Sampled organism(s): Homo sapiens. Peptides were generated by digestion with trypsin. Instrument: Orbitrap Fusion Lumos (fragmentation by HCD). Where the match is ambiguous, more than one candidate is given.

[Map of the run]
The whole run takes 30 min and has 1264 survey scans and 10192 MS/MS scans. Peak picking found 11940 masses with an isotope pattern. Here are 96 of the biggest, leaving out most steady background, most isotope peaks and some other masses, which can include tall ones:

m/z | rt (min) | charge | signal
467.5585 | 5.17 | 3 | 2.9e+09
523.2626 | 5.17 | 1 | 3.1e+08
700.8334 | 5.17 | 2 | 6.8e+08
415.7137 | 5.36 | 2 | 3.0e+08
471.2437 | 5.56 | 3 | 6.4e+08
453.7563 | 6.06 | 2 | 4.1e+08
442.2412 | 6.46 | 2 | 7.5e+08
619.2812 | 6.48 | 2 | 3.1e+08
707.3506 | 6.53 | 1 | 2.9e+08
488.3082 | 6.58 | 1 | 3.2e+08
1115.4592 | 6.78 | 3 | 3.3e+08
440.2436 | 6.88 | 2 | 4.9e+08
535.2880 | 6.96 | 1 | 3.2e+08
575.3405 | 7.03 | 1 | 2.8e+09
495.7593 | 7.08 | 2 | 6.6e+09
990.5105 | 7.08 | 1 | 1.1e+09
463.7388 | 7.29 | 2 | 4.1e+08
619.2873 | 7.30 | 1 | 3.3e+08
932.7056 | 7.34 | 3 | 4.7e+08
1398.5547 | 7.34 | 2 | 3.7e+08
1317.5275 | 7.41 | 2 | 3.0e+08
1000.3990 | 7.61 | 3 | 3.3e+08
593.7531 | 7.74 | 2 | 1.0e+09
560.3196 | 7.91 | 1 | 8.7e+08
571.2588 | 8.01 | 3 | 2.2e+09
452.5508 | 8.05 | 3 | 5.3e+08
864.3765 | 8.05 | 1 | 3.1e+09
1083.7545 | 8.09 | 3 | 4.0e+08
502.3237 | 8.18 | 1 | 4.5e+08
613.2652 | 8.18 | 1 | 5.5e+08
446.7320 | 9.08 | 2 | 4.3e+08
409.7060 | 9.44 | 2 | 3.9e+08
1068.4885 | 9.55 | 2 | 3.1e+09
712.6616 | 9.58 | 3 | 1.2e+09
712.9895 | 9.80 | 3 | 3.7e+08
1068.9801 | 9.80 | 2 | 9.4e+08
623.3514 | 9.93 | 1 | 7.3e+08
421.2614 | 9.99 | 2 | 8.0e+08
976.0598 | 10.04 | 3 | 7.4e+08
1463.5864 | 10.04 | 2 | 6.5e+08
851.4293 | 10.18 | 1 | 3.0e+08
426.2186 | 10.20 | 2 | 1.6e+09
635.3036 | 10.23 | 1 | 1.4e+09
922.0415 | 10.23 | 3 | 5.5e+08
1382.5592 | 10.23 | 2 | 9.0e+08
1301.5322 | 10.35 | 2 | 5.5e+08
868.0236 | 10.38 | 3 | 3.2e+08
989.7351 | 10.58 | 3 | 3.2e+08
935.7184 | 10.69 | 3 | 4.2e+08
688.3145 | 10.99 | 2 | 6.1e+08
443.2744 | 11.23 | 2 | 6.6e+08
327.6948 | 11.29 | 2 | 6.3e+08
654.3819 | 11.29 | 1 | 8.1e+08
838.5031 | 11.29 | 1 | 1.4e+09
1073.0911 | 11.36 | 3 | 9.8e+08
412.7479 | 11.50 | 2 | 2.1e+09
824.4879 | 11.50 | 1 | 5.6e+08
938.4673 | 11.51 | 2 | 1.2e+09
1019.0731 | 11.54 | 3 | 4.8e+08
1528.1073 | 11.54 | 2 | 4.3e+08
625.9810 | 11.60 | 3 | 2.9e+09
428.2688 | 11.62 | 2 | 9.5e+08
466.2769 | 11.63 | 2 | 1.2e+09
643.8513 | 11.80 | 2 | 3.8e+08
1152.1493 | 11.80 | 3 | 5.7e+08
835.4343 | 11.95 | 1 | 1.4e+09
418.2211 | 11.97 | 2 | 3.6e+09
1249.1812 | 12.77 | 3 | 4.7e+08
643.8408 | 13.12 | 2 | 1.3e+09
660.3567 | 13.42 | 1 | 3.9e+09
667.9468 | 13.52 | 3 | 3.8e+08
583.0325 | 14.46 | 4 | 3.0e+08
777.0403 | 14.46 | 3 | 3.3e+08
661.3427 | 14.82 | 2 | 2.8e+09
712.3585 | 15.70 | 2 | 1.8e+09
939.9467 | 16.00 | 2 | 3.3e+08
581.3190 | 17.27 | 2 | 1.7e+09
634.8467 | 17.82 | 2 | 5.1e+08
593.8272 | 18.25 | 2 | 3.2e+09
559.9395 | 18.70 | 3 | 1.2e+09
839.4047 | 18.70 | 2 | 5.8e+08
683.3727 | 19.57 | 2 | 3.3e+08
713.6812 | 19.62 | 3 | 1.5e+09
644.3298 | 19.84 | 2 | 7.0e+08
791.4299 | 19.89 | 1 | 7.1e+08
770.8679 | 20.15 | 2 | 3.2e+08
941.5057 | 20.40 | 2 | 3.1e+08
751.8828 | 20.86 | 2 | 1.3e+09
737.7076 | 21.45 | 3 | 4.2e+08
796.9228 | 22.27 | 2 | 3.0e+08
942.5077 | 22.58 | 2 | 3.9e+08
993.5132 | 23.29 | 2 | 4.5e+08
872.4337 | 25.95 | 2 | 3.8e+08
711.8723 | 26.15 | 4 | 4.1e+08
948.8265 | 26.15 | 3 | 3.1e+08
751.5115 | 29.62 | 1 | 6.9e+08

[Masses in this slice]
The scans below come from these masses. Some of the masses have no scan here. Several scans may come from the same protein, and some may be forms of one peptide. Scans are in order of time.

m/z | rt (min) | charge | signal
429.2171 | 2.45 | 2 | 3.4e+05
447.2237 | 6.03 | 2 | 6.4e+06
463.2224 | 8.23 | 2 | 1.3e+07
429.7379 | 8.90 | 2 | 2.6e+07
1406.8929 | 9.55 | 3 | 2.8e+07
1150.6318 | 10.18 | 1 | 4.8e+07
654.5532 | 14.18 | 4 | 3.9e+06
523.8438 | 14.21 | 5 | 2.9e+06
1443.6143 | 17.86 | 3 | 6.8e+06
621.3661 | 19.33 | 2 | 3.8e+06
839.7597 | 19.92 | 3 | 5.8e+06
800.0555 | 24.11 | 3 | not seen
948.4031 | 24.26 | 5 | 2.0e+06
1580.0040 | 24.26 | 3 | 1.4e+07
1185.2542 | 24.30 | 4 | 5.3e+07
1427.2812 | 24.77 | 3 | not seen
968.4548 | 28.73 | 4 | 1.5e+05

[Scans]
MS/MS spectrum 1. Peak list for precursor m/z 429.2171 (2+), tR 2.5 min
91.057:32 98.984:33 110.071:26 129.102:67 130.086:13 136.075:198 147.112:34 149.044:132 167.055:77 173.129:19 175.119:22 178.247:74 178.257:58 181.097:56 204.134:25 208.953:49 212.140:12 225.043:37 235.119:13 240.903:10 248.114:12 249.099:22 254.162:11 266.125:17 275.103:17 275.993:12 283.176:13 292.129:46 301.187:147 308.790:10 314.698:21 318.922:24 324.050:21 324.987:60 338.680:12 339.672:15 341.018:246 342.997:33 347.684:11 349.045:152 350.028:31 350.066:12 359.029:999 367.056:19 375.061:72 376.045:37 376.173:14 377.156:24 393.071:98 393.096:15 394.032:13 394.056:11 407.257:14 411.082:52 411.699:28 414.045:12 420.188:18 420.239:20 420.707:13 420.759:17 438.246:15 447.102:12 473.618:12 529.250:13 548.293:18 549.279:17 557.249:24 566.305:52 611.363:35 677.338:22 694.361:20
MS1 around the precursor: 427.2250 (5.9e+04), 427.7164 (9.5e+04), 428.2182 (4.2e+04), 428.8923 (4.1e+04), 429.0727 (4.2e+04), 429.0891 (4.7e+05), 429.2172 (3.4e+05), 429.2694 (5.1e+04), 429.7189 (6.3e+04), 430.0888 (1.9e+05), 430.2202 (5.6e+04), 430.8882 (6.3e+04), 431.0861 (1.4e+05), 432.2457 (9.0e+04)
Candidates, best first:
1. YQQHPGK: confident, 99%
Peak labels: 147.11 is y1 | 204.13 is y2 | 301.19 is y3 | 438.25 is y4 | 566.31 is y5 | 694.36 is y6 | 347.68 is y6(2+) | 292.13 is b2 | 420.19 is b3 | 557.25 is b4 | 129.10 is y1-H2O | 130.09 is y1-NH3 | 283.18 is y3-H2O | 549.28 is y5-NH3 | 677.34 is y6-NH3 | 275.10 is b2-NH3 | 529.25 is a4 | 420.71 is p-NH3(2+) | 110.07 is imm. H | 136.08 is imm. Y

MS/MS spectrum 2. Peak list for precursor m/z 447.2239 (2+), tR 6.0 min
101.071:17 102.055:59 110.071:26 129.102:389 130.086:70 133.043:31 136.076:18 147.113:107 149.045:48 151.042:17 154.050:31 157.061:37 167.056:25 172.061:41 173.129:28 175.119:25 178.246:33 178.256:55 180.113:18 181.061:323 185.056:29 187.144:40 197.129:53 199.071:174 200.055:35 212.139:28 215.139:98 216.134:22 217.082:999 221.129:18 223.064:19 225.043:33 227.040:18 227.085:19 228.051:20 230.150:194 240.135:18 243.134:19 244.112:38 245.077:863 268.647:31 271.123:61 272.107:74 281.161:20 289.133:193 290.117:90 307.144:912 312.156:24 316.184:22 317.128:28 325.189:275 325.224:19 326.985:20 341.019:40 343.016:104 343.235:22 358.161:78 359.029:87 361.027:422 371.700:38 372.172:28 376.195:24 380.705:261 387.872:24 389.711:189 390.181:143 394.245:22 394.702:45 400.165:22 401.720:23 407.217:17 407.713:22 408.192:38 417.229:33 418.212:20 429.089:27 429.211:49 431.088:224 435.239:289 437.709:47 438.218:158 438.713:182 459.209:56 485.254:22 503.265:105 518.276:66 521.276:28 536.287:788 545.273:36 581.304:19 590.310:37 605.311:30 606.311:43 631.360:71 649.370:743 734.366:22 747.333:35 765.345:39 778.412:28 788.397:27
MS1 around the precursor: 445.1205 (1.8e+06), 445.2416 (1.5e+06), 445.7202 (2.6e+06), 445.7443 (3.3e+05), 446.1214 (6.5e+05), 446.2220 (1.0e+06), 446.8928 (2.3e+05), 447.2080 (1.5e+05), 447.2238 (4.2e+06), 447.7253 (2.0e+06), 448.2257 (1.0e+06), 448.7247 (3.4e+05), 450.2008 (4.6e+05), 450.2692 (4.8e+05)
Candidates, best first:
1. DELKNM(+15.99)K: likely, 75%
2. EDLKC(+57.02)TK: unlikely, 20%
Peak labels, taking the likeliest candidate: 147.11 is y1 | 408.19 is y3 | 536.29 is y4 | 268.65 is y4(2+) | 649.37 is y5 | 325.19 is y5(2+) | 778.41 is y6 | 389.71 is y6(2+) | 245.08 is b2 | 358.16 is b3 | 747.33 is b6 | 129.10 is y1-H2O | 130.09 is y1-NH3 | 230.15 is y2-CH4SO | 390.18 is y3-H2O | 518.28 is y4-H2O | 380.71 is y6-H2O(2+) | 217.08 is a2 | 438.22 is p-H2O(2+) | 438.71 is p-NH3(2+) | 215.14 is internal EL-CO | 243.13 is internal EL | 503.27 is internal LKNM(+15.99) | 102.06 is imm. E

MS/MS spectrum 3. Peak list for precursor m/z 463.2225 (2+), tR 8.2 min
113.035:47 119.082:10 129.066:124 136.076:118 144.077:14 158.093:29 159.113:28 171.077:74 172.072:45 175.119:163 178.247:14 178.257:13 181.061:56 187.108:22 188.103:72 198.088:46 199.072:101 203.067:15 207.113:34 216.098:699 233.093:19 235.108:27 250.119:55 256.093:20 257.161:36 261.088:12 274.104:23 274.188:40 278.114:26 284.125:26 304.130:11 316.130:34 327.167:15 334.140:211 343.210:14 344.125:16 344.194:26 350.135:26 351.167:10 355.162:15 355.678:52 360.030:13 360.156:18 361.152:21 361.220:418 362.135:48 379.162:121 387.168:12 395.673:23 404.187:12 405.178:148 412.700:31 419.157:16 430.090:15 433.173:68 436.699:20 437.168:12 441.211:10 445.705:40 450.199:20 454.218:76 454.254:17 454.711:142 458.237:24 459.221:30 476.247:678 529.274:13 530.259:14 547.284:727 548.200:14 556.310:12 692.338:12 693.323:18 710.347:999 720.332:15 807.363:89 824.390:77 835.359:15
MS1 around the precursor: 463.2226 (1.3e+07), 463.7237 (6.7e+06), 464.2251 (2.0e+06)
Candidates, best first:
1. SQYADSVR: likely, 75%
2. other: unlikely, 25%
Peak labels: 175.12 is y1 | 274.19 is y2 | 361.22 is y3 | 476.25 is y4 | 547.28 is y5 | 710.35 is y6 | 355.68 is y6(2+) | 216.10 is b2 | 379.16 is b3 | 450.20 is b4 | 158.09 is y1-NH3 | 257.16 is y2-NH3 | 343.21 is y3-H2O | 344.19 is y3-NH3 | 458.24 is y4-H2O | 459.22 is y4-NH3 | 529.27 is y5-H2O | 530.26 is y5-NH3 | 692.34 is y6-H2O | 693.32 is y6-NH3 | 198.09 is b2-H2O | 199.07 is b2-NH3 | 361.15 is b3-H2O | 362.14 is b3-NH3 | 433.17 is b4-NH3 | 548.20 is b5-NH3 | 188.10 is a2 | 351.17 is a3 | 454.22 is p-H2O(2+) | 454.71 is p-NH3(2+) | 159.11 is internal SV-CO | 187.11 is internal SV | 203.07 is internal DS | 207.11 is internal YA-CO | 235.11 is internal YA | 256.09 is internal ADS-H2O | 274.10 is internal ADS | 350.14 is internal YAD | 437.17 is internal YADS | 136.08 is imm. Y

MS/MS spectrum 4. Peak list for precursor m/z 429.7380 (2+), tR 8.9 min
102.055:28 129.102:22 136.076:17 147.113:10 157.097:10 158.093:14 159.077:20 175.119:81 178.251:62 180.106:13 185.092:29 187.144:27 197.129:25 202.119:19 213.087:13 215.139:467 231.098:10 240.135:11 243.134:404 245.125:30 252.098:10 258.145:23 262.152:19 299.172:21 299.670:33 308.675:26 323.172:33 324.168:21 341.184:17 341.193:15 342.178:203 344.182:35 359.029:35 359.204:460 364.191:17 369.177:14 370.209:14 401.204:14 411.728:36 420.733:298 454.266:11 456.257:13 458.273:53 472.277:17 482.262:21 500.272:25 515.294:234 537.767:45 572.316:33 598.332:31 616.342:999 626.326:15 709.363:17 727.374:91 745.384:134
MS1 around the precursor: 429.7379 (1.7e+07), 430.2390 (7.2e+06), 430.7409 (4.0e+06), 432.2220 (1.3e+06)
Candidates, best first:
1. LETGVPSR: confident, 99%
Peak labels: 175.12 is y1 | 262.15 is y2 | 359.20 is y3 | 458.27 is y4 | 515.29 is y5 | 616.34 is y6 | 308.68 is y6(2+) | 745.38 is y7 | 243.13 is b2 | 344.18 is b3 | 401.20 is b4 | 500.27 is b5 | 158.09 is y1-NH3 | 245.13 is y2-NH3 | 341.19 is y3-H2O | 342.18 is y3-NH3 | 598.33 is y6-H2O | 299.67 is y6-H2O(2+) | 727.37 is y7-H2O | 364.19 is y7-H2O(2+) | 482.26 is b5-H2O | 215.14 is a2 | 472.28 is a5 | 420.73 is p-H2O(2+) | 129.10 is internal GV-CO | 157.10 is internal GV | 159.08 is internal TG | 185.09 is internal PS | 197.13 is internal VP | 213.09 is internal ET-H2O | 231.10 is internal ET | 240.14 is internal TGV-H2O | 258.15 is internal TGV | 341.18 is internal GVPS | 102.06 is imm. E

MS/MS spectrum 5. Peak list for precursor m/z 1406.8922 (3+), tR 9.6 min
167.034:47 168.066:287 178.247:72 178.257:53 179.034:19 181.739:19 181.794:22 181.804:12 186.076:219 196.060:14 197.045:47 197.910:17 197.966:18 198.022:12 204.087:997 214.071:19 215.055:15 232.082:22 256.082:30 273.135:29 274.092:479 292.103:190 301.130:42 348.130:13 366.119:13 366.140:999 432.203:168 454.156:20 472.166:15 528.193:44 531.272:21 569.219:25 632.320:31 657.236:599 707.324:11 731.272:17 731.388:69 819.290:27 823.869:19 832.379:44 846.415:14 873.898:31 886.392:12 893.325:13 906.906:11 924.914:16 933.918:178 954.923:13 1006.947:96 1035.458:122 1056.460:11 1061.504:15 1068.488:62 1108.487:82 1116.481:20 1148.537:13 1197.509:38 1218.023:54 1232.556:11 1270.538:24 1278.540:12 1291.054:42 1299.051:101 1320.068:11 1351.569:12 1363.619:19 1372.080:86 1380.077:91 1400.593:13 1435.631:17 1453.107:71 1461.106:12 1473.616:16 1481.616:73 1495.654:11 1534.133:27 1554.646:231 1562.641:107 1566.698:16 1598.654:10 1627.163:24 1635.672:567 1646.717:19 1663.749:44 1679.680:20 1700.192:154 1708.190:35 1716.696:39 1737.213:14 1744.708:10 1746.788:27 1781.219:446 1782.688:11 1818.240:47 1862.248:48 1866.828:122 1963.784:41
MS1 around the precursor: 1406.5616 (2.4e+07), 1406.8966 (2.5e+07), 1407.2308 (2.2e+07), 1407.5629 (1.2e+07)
Candidates, best first:
1. HYTN(+2553.91)SSQDVTVPC(+57.02)R isolated at M+1: probable, 90%
Peak labels: 432.20 is y3 | 531.27 is y4 | 632.32 is y5 | 731.39 is y6 | 846.42 is y7 | 1061.50 is y9 | 1148.54 is y10 | 1363.62 is y12 | 301.13 is b2 | 1232.56 is b11 | 273.14 is a2 | 168.07 is oxonium HexNAc-2H2O | 186.08 is oxonium HexNAc-H2O | 204.09 is oxonium HexNAc | 274.09 is oxonium NeuAc-H2O | 292.10 is oxonium NeuAc | 366.14 is oxonium HexHexNAc | 528.19 is oxonium Hex2HexNAc | 657.24 is oxonium HexHexNAcNeuAc | 832.38 is Y0(2+) | 933.92 is Y1(2+) | 1006.95 is Y1+Fuc(2+) | 1035.46 is Y2(2+) | 1108.49 is Y2+Fuc(2+) | 1197.51 is Y4(2+) | 1278.54 is Y5(2+) | 1663.75 is Y0 | 1866.83 is Y1

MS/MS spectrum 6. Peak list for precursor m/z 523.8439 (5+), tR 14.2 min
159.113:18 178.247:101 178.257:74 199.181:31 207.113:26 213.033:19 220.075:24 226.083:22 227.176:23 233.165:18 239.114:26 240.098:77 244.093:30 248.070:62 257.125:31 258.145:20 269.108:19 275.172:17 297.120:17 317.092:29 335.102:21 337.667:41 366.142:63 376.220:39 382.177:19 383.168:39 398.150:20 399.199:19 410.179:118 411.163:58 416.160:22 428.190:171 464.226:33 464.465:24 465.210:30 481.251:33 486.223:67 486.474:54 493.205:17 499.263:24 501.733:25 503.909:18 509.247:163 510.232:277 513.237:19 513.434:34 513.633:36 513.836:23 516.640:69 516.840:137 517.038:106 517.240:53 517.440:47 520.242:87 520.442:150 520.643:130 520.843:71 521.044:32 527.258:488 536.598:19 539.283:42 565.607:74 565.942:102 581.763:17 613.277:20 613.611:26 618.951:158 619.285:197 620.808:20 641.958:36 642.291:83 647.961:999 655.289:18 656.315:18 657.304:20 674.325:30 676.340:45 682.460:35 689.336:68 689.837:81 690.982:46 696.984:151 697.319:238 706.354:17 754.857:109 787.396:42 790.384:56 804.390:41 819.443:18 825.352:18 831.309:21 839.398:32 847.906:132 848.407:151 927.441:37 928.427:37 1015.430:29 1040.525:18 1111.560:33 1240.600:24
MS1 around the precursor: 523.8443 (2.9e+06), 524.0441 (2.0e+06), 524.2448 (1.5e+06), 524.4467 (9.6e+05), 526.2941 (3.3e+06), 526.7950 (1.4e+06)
Candidates, best first:
1. QQGNVFSC(+57.02)SVMHEALHNHYTQK: confident, 99%
Peak labels: 275.17 is y2 | 376.22 is y3 | 539.28 is y4 | 676.34 is y5 | 790.38 is y6 | 927.44 is y7 | 464.23 is y7(2+) | 1040.53 is y8 | 1111.56 is y9 | 1240.60 is y10 | 620.81 is y10(2+) | 689.34 is y11(2+) | 754.86 is y12(2+) | 804.39 is y13(2+) | 536.60 is y13(3+) | 847.91 is y14(2+) | 565.61 is y14(3+) | 618.95 is y15(3+) | 647.96 is y16(3+) | 696.98 is y17(3+) | 257.13 is b2 | 428.19 is b4 | 527.26 is b5 | 674.33 is b6 | 258.15 is y2-NH3 | 839.40 is y14-NH3(2+) | 239.11 is b2-H2O | 240.10 is b2-NH3 | 297.12 is b3-NH3 | 410.18 is b4-H2O | 411.16 is b4-NH3 | 509.25 is b5-H2O | 510.23 is b5-NH3 | 656.32 is b6-H2O | 657.30 is b6-NH3 | 499.26 is a5 | 520.24 is p-H2O(5+) | 520.44 is p-NH3(5+) | 220.08 is internal SC(+57.02)-CO | 248.07 is internal SC(+57.02) | 269.11 is internal MH | 317.09 is internal SC(+57.02)S-H2O | 335.10 is internal SC(+57.02)S | 398.15 is internal MHE | 399.20 is internal QGNV | 520.64 is p-NH3(5+) 13C | 520.84 is p-NH3(5+) 13C2 | 521.04 is p-NH3(5+) 13C3 | 565.94 is y14(3+) 13C | 619.29 is y15(3+) 13C | 689.84 is y11(2+) 13C | 697.32 is y17(3+) 13C | 848.41 is y14(2+) 13C

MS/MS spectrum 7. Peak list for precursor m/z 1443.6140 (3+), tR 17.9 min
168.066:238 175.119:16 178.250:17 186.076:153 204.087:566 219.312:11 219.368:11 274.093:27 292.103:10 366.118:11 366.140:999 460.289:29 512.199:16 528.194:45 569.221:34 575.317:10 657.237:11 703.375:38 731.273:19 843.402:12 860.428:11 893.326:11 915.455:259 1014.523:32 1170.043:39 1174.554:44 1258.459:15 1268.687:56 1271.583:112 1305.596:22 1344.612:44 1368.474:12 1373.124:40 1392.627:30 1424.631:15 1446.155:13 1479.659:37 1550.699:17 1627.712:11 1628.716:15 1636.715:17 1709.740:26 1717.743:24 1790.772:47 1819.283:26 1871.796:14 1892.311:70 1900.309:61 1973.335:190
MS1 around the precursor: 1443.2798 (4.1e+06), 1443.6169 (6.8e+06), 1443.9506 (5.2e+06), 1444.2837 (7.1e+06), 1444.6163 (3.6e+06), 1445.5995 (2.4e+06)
Candidates, best first:
1. GLTFQQNASSMC(+57.02)VPDQDTAIR carrying about 1988 Da of N-glycan of unsettled composition, taking the precursor as the M+2 isotope peak: probable, 90%
Peak labels: 175.12 is y1 | 460.29 is y4 | 575.32 is y5 | 703.38 is y6 | 915.46 is y8 | 1014.52 is y9 | 1174.55 is y10 | 1305.60 is y11 | 1392.63 is y12 | 1479.66 is y13 | 1550.70 is y14 | 860.43 is b8 | 1424.63 is b13 | 1636.72 is b15 | 843.40 is b8-NH3 | 168.07 is oxonium HexNAc-2H2O | 186.08 is oxonium HexNAc-H2O | 204.09 is oxonium HexNAc | 366.14 is oxonium HexHexNAc | 528.19 is oxonium Hex2HexNAc | 1170.04 is Y0(2+) | 1271.58 is Y1(2+) | 1373.12 is Y2(2+)

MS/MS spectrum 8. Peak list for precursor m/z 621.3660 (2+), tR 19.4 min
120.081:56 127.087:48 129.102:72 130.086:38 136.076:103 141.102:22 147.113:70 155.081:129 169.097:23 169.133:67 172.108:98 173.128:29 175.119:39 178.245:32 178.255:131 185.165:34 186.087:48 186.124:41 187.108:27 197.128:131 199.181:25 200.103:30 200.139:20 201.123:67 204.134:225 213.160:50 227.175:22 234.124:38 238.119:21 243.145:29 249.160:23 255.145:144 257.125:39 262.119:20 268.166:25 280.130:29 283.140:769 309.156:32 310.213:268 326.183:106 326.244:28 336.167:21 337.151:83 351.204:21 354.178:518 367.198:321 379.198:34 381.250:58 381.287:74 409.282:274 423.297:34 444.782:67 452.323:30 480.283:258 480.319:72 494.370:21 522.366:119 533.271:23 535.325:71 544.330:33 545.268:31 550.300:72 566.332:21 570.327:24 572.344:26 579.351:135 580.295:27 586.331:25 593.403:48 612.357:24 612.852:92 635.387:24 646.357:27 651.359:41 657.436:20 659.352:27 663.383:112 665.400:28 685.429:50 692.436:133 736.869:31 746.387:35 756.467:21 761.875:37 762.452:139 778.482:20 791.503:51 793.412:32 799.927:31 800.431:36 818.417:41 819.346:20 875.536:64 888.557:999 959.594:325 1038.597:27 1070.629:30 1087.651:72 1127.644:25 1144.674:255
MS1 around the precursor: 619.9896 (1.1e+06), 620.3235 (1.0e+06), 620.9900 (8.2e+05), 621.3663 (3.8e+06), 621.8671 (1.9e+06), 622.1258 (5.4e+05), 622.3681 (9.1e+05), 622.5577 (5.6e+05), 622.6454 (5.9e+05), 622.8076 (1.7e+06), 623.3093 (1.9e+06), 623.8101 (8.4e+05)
Candidates, best first:
1. PGQAPVLVIYGK: confident, 99%
Peak labels: 147.11 is y1 | 204.13 is y2 | 367.20 is y3 | 480.28 is y4 | 579.35 is y5 | 692.44 is y6 | 791.50 is y7 | 888.56 is y8 | 444.78 is y8(2+) | 959.59 is y9 | 1087.65 is y10 | 544.33 is y10(2+) | 1144.67 is y11 | 155.08 is b2 | 283.14 is b3 | 354.18 is b4 | 550.30 is b6 | 663.38 is b7 | 762.45 is b8 | 875.54 is b9 | 1038.60 is b10 | 129.10 is y1-H2O | 130.09 is y1-NH3 | 186.12 is y2-H2O | 187.11 is y2-NH3 | 1070.63 is y10-NH3 | 1127.64 is y11-NH3 | 336.17 is b4-H2O | 337.15 is b4-NH3 | 533.27 is b6-NH3 | 646.36 is b7-NH3 | 127.09 is a2 | 255.15 is a3 | 326.18 is a4 | 635.39 is a7 | 612.36 is p-H2O(2+) | 612.85 is p-NH3(2+) | 141.10 is internal AP-CO | 169.10 is internal AP | 169.13 is internal PV-CO | 172.11 is internal QA-CO | 185.17 is internal VL-CO | 186.09 is internal GQ | 197.13 is internal PV | 200.10 is internal QA | 213.16 is internal VL | 257.13 is internal GQA | 268.17 is internal APV | 310.21 is internal PVL | 326.24 is internal LVI | 381.25 is internal APVL | 409.28 is internal PVLV | 522.37 is internal PVLVI | 685.43 is internal PVLVIY | 136.08 is imm. Y

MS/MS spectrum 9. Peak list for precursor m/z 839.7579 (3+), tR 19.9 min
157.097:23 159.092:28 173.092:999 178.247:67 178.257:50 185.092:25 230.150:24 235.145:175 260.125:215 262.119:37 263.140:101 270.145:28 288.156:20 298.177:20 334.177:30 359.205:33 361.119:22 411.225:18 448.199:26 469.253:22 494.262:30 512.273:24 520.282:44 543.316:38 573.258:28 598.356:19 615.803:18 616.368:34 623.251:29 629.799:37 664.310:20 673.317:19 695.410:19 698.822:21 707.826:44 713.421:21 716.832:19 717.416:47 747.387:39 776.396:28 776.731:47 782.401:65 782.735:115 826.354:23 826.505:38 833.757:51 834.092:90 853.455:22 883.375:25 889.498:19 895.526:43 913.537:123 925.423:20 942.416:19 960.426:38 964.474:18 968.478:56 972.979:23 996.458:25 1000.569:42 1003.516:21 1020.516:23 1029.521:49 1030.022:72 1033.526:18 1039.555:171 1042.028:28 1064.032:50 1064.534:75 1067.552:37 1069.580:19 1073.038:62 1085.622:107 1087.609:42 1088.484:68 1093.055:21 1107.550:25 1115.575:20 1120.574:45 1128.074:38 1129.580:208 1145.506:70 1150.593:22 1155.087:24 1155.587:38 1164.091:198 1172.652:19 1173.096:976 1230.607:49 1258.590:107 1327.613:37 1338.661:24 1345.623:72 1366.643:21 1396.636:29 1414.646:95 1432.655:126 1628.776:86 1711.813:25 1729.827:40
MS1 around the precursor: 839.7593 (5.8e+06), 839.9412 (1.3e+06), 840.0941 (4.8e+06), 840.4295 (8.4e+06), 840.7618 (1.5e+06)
Candidates, best first: unassigned

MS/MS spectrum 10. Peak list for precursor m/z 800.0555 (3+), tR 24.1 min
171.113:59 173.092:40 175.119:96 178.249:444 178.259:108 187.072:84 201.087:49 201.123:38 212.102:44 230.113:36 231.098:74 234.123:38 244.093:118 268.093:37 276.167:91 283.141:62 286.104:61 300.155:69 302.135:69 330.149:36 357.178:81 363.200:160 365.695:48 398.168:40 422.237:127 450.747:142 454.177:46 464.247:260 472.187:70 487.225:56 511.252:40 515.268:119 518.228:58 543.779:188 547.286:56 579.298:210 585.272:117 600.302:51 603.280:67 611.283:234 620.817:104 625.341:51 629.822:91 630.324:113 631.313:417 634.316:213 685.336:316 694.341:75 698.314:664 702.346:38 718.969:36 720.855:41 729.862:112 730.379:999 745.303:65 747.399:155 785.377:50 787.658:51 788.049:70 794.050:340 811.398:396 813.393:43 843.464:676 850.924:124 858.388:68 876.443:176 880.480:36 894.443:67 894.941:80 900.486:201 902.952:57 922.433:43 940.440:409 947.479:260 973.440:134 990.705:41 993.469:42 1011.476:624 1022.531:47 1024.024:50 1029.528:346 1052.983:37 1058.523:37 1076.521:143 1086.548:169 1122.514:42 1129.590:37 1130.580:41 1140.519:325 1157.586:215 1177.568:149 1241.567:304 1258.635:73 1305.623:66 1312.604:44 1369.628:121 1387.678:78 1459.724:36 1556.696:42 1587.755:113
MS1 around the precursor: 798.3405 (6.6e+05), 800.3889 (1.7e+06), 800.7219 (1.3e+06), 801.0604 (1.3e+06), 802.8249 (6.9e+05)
Candidates, best first: no confident match

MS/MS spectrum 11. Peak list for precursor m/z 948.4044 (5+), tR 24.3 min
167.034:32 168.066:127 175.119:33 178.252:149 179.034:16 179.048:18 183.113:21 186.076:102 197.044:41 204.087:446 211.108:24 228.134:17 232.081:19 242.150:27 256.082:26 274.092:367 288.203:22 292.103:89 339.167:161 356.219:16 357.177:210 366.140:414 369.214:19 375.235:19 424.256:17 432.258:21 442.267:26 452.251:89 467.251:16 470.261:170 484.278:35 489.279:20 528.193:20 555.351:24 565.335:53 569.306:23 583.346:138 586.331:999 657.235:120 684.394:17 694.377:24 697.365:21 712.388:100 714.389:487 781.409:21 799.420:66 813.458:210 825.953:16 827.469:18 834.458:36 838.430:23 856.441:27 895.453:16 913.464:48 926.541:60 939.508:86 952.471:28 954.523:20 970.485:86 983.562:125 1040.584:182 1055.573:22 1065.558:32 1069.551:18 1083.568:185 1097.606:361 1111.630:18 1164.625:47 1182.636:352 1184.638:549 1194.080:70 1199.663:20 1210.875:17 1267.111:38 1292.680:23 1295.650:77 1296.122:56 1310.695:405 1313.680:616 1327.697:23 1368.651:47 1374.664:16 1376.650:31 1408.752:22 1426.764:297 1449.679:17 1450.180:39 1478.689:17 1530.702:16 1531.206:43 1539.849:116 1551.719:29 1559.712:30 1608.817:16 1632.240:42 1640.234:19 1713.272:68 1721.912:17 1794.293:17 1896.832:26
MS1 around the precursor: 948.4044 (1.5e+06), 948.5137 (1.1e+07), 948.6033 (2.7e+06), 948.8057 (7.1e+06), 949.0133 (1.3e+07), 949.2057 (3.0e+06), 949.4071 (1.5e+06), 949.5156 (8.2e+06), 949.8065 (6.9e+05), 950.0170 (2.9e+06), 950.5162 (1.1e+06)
Candidates, best first:
1. VAGINAC(+57.02)GRGPFSEISAFK carrying about 2757 Da of N-glycan of unsettled composition: probable, 90%
Peak labels: 183.11 is y3(2+) | 452.25 is y4 | 565.34 is y5 | 694.38 is y6 | 781.41 is y7 | 228.13 is b3 | 168.07 is oxonium HexNAc-2H2O | 186.08 is oxonium HexNAc-H2O | 204.09 is oxonium HexNAc | 274.09 is oxonium NeuAc-H2O | 292.10 is oxonium NeuAc | 366.14 is oxonium HexHexNAc | 528.19 is oxonium Hex2HexNAc | 657.24 is oxonium HexHexNAcNeuAc | 1194.08 is Y2(2+) | 1267.11 is Y2+Fuc(2+) | 242.15 is internal AGI

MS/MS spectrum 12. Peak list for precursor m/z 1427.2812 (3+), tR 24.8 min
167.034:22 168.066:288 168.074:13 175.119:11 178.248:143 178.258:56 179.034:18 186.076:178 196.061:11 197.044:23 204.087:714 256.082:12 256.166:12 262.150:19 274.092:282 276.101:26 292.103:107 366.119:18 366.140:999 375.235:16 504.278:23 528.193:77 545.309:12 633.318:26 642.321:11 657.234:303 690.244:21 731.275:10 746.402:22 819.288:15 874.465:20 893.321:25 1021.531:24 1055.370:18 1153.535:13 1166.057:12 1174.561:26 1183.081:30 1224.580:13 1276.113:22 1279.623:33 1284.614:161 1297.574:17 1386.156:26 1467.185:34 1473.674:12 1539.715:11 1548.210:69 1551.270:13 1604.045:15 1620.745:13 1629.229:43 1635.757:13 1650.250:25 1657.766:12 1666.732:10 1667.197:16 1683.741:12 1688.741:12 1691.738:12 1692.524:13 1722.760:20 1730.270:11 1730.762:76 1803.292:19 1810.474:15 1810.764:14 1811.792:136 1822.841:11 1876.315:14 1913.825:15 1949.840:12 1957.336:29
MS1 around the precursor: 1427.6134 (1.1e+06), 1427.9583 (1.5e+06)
Candidates, best first:
1. AALAAFNAQNN(+1913.68)GSNFQLEEISR isolated at M+1: probable, 90%
Peak labels: 175.12 is y1 | 262.15 is y2 | 375.24 is y3 | 504.28 is y4 | 633.32 is y5 | 746.40 is y6 | 874.47 is y7 | 1021.53 is y8 | 1279.62 is y11 | 1635.76 is y14 | 256.17 is b3 | 545.31 is b6 | 642.32 is b7-NH3 | 1473.67 is b15-H2O | 168.07 is oxonium HexNAc-2H2O | 186.08 is oxonium HexNAc-H2O | 204.09 is oxonium HexNAc | 274.09 is oxonium NeuAc-H2O | 292.10 is oxonium NeuAc | 366.14 is oxonium HexHexNAc | 528.19 is oxonium Hex2HexNAc | 657.23 is oxonium HexHexNAcNeuAc | 1183.08 is Y0(2+) | 1284.61 is Y1(2+) | 1386.16 is Y2(2+) | 1467.19 is Y3(2+) | 1548.21 is Y4(2+) | 1629.23 is Y5(2+)

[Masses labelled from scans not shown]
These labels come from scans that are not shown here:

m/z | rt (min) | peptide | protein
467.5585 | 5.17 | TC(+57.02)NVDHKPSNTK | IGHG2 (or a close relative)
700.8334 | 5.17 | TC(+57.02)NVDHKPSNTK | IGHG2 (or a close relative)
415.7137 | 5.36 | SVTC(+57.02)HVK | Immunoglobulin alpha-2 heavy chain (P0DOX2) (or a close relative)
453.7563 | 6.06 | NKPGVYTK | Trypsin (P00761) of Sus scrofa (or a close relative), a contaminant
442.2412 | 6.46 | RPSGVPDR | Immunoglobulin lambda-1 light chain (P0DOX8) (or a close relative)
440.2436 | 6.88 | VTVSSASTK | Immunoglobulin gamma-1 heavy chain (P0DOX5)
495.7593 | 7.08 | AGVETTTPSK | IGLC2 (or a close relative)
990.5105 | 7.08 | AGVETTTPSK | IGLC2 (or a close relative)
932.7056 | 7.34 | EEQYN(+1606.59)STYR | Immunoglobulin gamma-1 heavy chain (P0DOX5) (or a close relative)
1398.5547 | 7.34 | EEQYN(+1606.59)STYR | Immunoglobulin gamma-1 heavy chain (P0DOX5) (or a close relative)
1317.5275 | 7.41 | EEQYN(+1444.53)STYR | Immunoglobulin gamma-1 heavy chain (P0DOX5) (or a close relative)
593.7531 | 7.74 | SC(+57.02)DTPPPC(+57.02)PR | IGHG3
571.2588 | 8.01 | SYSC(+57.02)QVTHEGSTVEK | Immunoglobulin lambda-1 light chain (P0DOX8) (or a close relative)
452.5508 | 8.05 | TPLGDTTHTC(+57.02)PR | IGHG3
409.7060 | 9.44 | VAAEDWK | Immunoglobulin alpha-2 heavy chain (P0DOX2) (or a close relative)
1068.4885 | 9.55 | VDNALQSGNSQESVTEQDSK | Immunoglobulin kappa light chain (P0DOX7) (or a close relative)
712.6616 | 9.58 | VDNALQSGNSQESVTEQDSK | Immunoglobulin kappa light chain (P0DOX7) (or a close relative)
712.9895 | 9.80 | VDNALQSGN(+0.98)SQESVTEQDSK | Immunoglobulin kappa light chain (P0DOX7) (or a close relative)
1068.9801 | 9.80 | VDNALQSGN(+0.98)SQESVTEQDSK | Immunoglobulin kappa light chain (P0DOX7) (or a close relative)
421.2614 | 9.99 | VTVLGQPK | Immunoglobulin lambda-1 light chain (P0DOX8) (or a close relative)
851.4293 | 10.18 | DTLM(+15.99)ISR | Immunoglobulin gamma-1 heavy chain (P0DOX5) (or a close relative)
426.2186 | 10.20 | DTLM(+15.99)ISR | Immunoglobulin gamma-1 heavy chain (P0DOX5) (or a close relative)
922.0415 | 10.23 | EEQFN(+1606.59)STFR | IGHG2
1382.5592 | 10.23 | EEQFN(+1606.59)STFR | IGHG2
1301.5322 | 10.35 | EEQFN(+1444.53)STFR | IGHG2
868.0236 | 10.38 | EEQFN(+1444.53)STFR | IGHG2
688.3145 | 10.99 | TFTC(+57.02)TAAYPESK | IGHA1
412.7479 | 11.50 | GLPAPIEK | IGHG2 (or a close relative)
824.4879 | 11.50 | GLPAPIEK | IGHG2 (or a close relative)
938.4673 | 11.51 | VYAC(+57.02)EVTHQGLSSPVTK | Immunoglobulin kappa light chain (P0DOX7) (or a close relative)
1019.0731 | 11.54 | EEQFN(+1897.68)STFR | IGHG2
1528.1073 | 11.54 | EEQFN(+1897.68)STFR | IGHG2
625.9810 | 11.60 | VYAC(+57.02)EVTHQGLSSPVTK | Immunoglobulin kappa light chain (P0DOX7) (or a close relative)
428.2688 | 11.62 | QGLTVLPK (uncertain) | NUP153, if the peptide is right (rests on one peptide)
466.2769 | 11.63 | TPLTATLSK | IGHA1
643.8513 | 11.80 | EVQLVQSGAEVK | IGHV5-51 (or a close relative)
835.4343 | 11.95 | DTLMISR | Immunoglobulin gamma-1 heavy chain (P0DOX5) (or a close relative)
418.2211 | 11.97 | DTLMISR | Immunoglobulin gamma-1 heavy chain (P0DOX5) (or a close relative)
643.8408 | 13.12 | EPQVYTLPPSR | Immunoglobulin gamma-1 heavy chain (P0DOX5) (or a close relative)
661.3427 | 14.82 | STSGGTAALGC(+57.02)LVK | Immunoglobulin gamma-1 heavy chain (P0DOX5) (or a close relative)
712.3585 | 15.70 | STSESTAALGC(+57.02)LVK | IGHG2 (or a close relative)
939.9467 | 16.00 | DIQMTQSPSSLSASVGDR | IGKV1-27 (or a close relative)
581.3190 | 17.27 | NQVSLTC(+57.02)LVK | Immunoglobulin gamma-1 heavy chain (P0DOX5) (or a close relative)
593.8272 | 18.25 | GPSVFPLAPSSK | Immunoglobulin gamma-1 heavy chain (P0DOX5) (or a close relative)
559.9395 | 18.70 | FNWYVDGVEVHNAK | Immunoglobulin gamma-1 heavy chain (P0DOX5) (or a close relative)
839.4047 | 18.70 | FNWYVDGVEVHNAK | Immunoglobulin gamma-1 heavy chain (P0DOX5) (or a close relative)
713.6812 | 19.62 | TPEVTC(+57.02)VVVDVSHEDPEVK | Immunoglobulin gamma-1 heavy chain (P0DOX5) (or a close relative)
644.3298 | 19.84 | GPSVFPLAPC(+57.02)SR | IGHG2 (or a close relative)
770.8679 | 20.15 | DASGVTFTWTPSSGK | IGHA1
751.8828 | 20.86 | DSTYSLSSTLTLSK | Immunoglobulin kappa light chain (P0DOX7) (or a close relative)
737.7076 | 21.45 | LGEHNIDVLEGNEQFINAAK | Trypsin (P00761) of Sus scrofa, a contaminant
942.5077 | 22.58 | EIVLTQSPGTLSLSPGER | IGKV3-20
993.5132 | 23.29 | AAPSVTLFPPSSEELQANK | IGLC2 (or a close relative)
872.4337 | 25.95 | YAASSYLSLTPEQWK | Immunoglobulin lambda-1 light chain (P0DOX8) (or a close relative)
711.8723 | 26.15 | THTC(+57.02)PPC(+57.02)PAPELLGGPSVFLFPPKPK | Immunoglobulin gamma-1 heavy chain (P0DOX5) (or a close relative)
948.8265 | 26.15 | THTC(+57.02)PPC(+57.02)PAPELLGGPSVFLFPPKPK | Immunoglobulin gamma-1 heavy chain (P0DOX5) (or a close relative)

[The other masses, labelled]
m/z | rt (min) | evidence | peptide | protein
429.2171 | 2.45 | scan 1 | YQQHPGK | IGLV2-11 (or a close relative)
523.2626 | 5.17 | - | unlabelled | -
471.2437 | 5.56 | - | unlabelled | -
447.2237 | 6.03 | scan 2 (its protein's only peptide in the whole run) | DELKNM(+15.99)K (uncertain) | CYFIP1 (or a close relative), if the peptide is right (rests on one peptide)
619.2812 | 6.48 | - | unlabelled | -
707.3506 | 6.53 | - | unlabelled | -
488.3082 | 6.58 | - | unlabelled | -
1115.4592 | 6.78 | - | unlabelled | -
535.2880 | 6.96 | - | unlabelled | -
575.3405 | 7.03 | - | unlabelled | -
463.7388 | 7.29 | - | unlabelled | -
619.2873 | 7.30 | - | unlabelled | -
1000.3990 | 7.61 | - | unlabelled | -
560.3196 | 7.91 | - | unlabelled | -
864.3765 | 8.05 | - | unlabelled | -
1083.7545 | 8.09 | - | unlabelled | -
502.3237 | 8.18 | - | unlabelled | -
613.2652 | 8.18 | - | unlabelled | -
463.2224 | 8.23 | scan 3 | SQYADSVR (uncertain) | -
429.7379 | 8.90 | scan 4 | LETGVPSR | IGKV1-33
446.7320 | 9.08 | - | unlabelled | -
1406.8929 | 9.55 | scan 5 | HYTN(+2553.91)SSQDVTVPC(+57.02)R isolated at M+1 | Immunoglobulin alpha-2 heavy chain (P0DOX2) (or a close relative)
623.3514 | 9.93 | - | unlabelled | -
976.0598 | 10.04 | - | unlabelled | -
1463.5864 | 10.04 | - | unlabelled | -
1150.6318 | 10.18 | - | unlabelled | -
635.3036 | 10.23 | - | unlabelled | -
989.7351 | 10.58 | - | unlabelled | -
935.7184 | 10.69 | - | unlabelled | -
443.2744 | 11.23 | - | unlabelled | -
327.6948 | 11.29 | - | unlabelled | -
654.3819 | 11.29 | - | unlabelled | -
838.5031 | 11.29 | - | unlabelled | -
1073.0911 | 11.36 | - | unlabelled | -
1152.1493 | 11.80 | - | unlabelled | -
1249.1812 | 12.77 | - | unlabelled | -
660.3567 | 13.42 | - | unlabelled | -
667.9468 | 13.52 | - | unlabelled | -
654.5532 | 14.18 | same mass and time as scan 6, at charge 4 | QQGNVFSC(+57.02)SVMHEALHNHYTQK | Immunoglobulin gamma-1 heavy chain (P0DOX5) (or a close relative)
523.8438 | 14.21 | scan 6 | QQGNVFSC(+57.02)SVMHEALHNHYTQK | Immunoglobulin gamma-1 heavy chain (P0DOX5) (or a close relative)
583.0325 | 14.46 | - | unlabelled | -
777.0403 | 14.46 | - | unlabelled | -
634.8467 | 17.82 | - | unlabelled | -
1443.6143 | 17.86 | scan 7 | GLTFQQNASSMC(+57.02)VPDQDTAIR with an N-glycan of about 1988 Da, composition not settled, taking the precursor as the M+2 isotope peak | IGHM (or a close relative)
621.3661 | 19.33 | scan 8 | PGQAPVLVIYGK | IGLV3-19
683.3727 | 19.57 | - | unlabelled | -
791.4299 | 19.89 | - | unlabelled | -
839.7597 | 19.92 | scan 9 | unlabelled | -
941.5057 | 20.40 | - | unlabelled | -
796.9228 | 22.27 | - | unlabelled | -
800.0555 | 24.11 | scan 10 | unlabelled | -
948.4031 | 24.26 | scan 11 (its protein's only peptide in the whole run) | VAGINAC(+57.02)GRGPFSEISAFK with an N-glycan of about 2757 Da, composition not settled | HCFC1 (rests on one peptide)
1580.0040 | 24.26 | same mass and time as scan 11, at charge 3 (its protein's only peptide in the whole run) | VAGINAC(+57.02)GRGPFSEISAFK, glycosylated (about 2757 Da of glycan, composition uncertain) | HCFC1 (rests on one peptide)
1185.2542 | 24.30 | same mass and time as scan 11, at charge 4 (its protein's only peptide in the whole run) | VAGINAC(+57.02)GRGPFSEISAFK carrying about 2757 Da of N-glycan of unsettled composition | HCFC1 (rests on one peptide)
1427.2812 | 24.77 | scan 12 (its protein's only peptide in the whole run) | AALAAFNAQNN(+1913.68)GSNFQLEEISR isolated at M+1 | AHSG (rests on one peptide)
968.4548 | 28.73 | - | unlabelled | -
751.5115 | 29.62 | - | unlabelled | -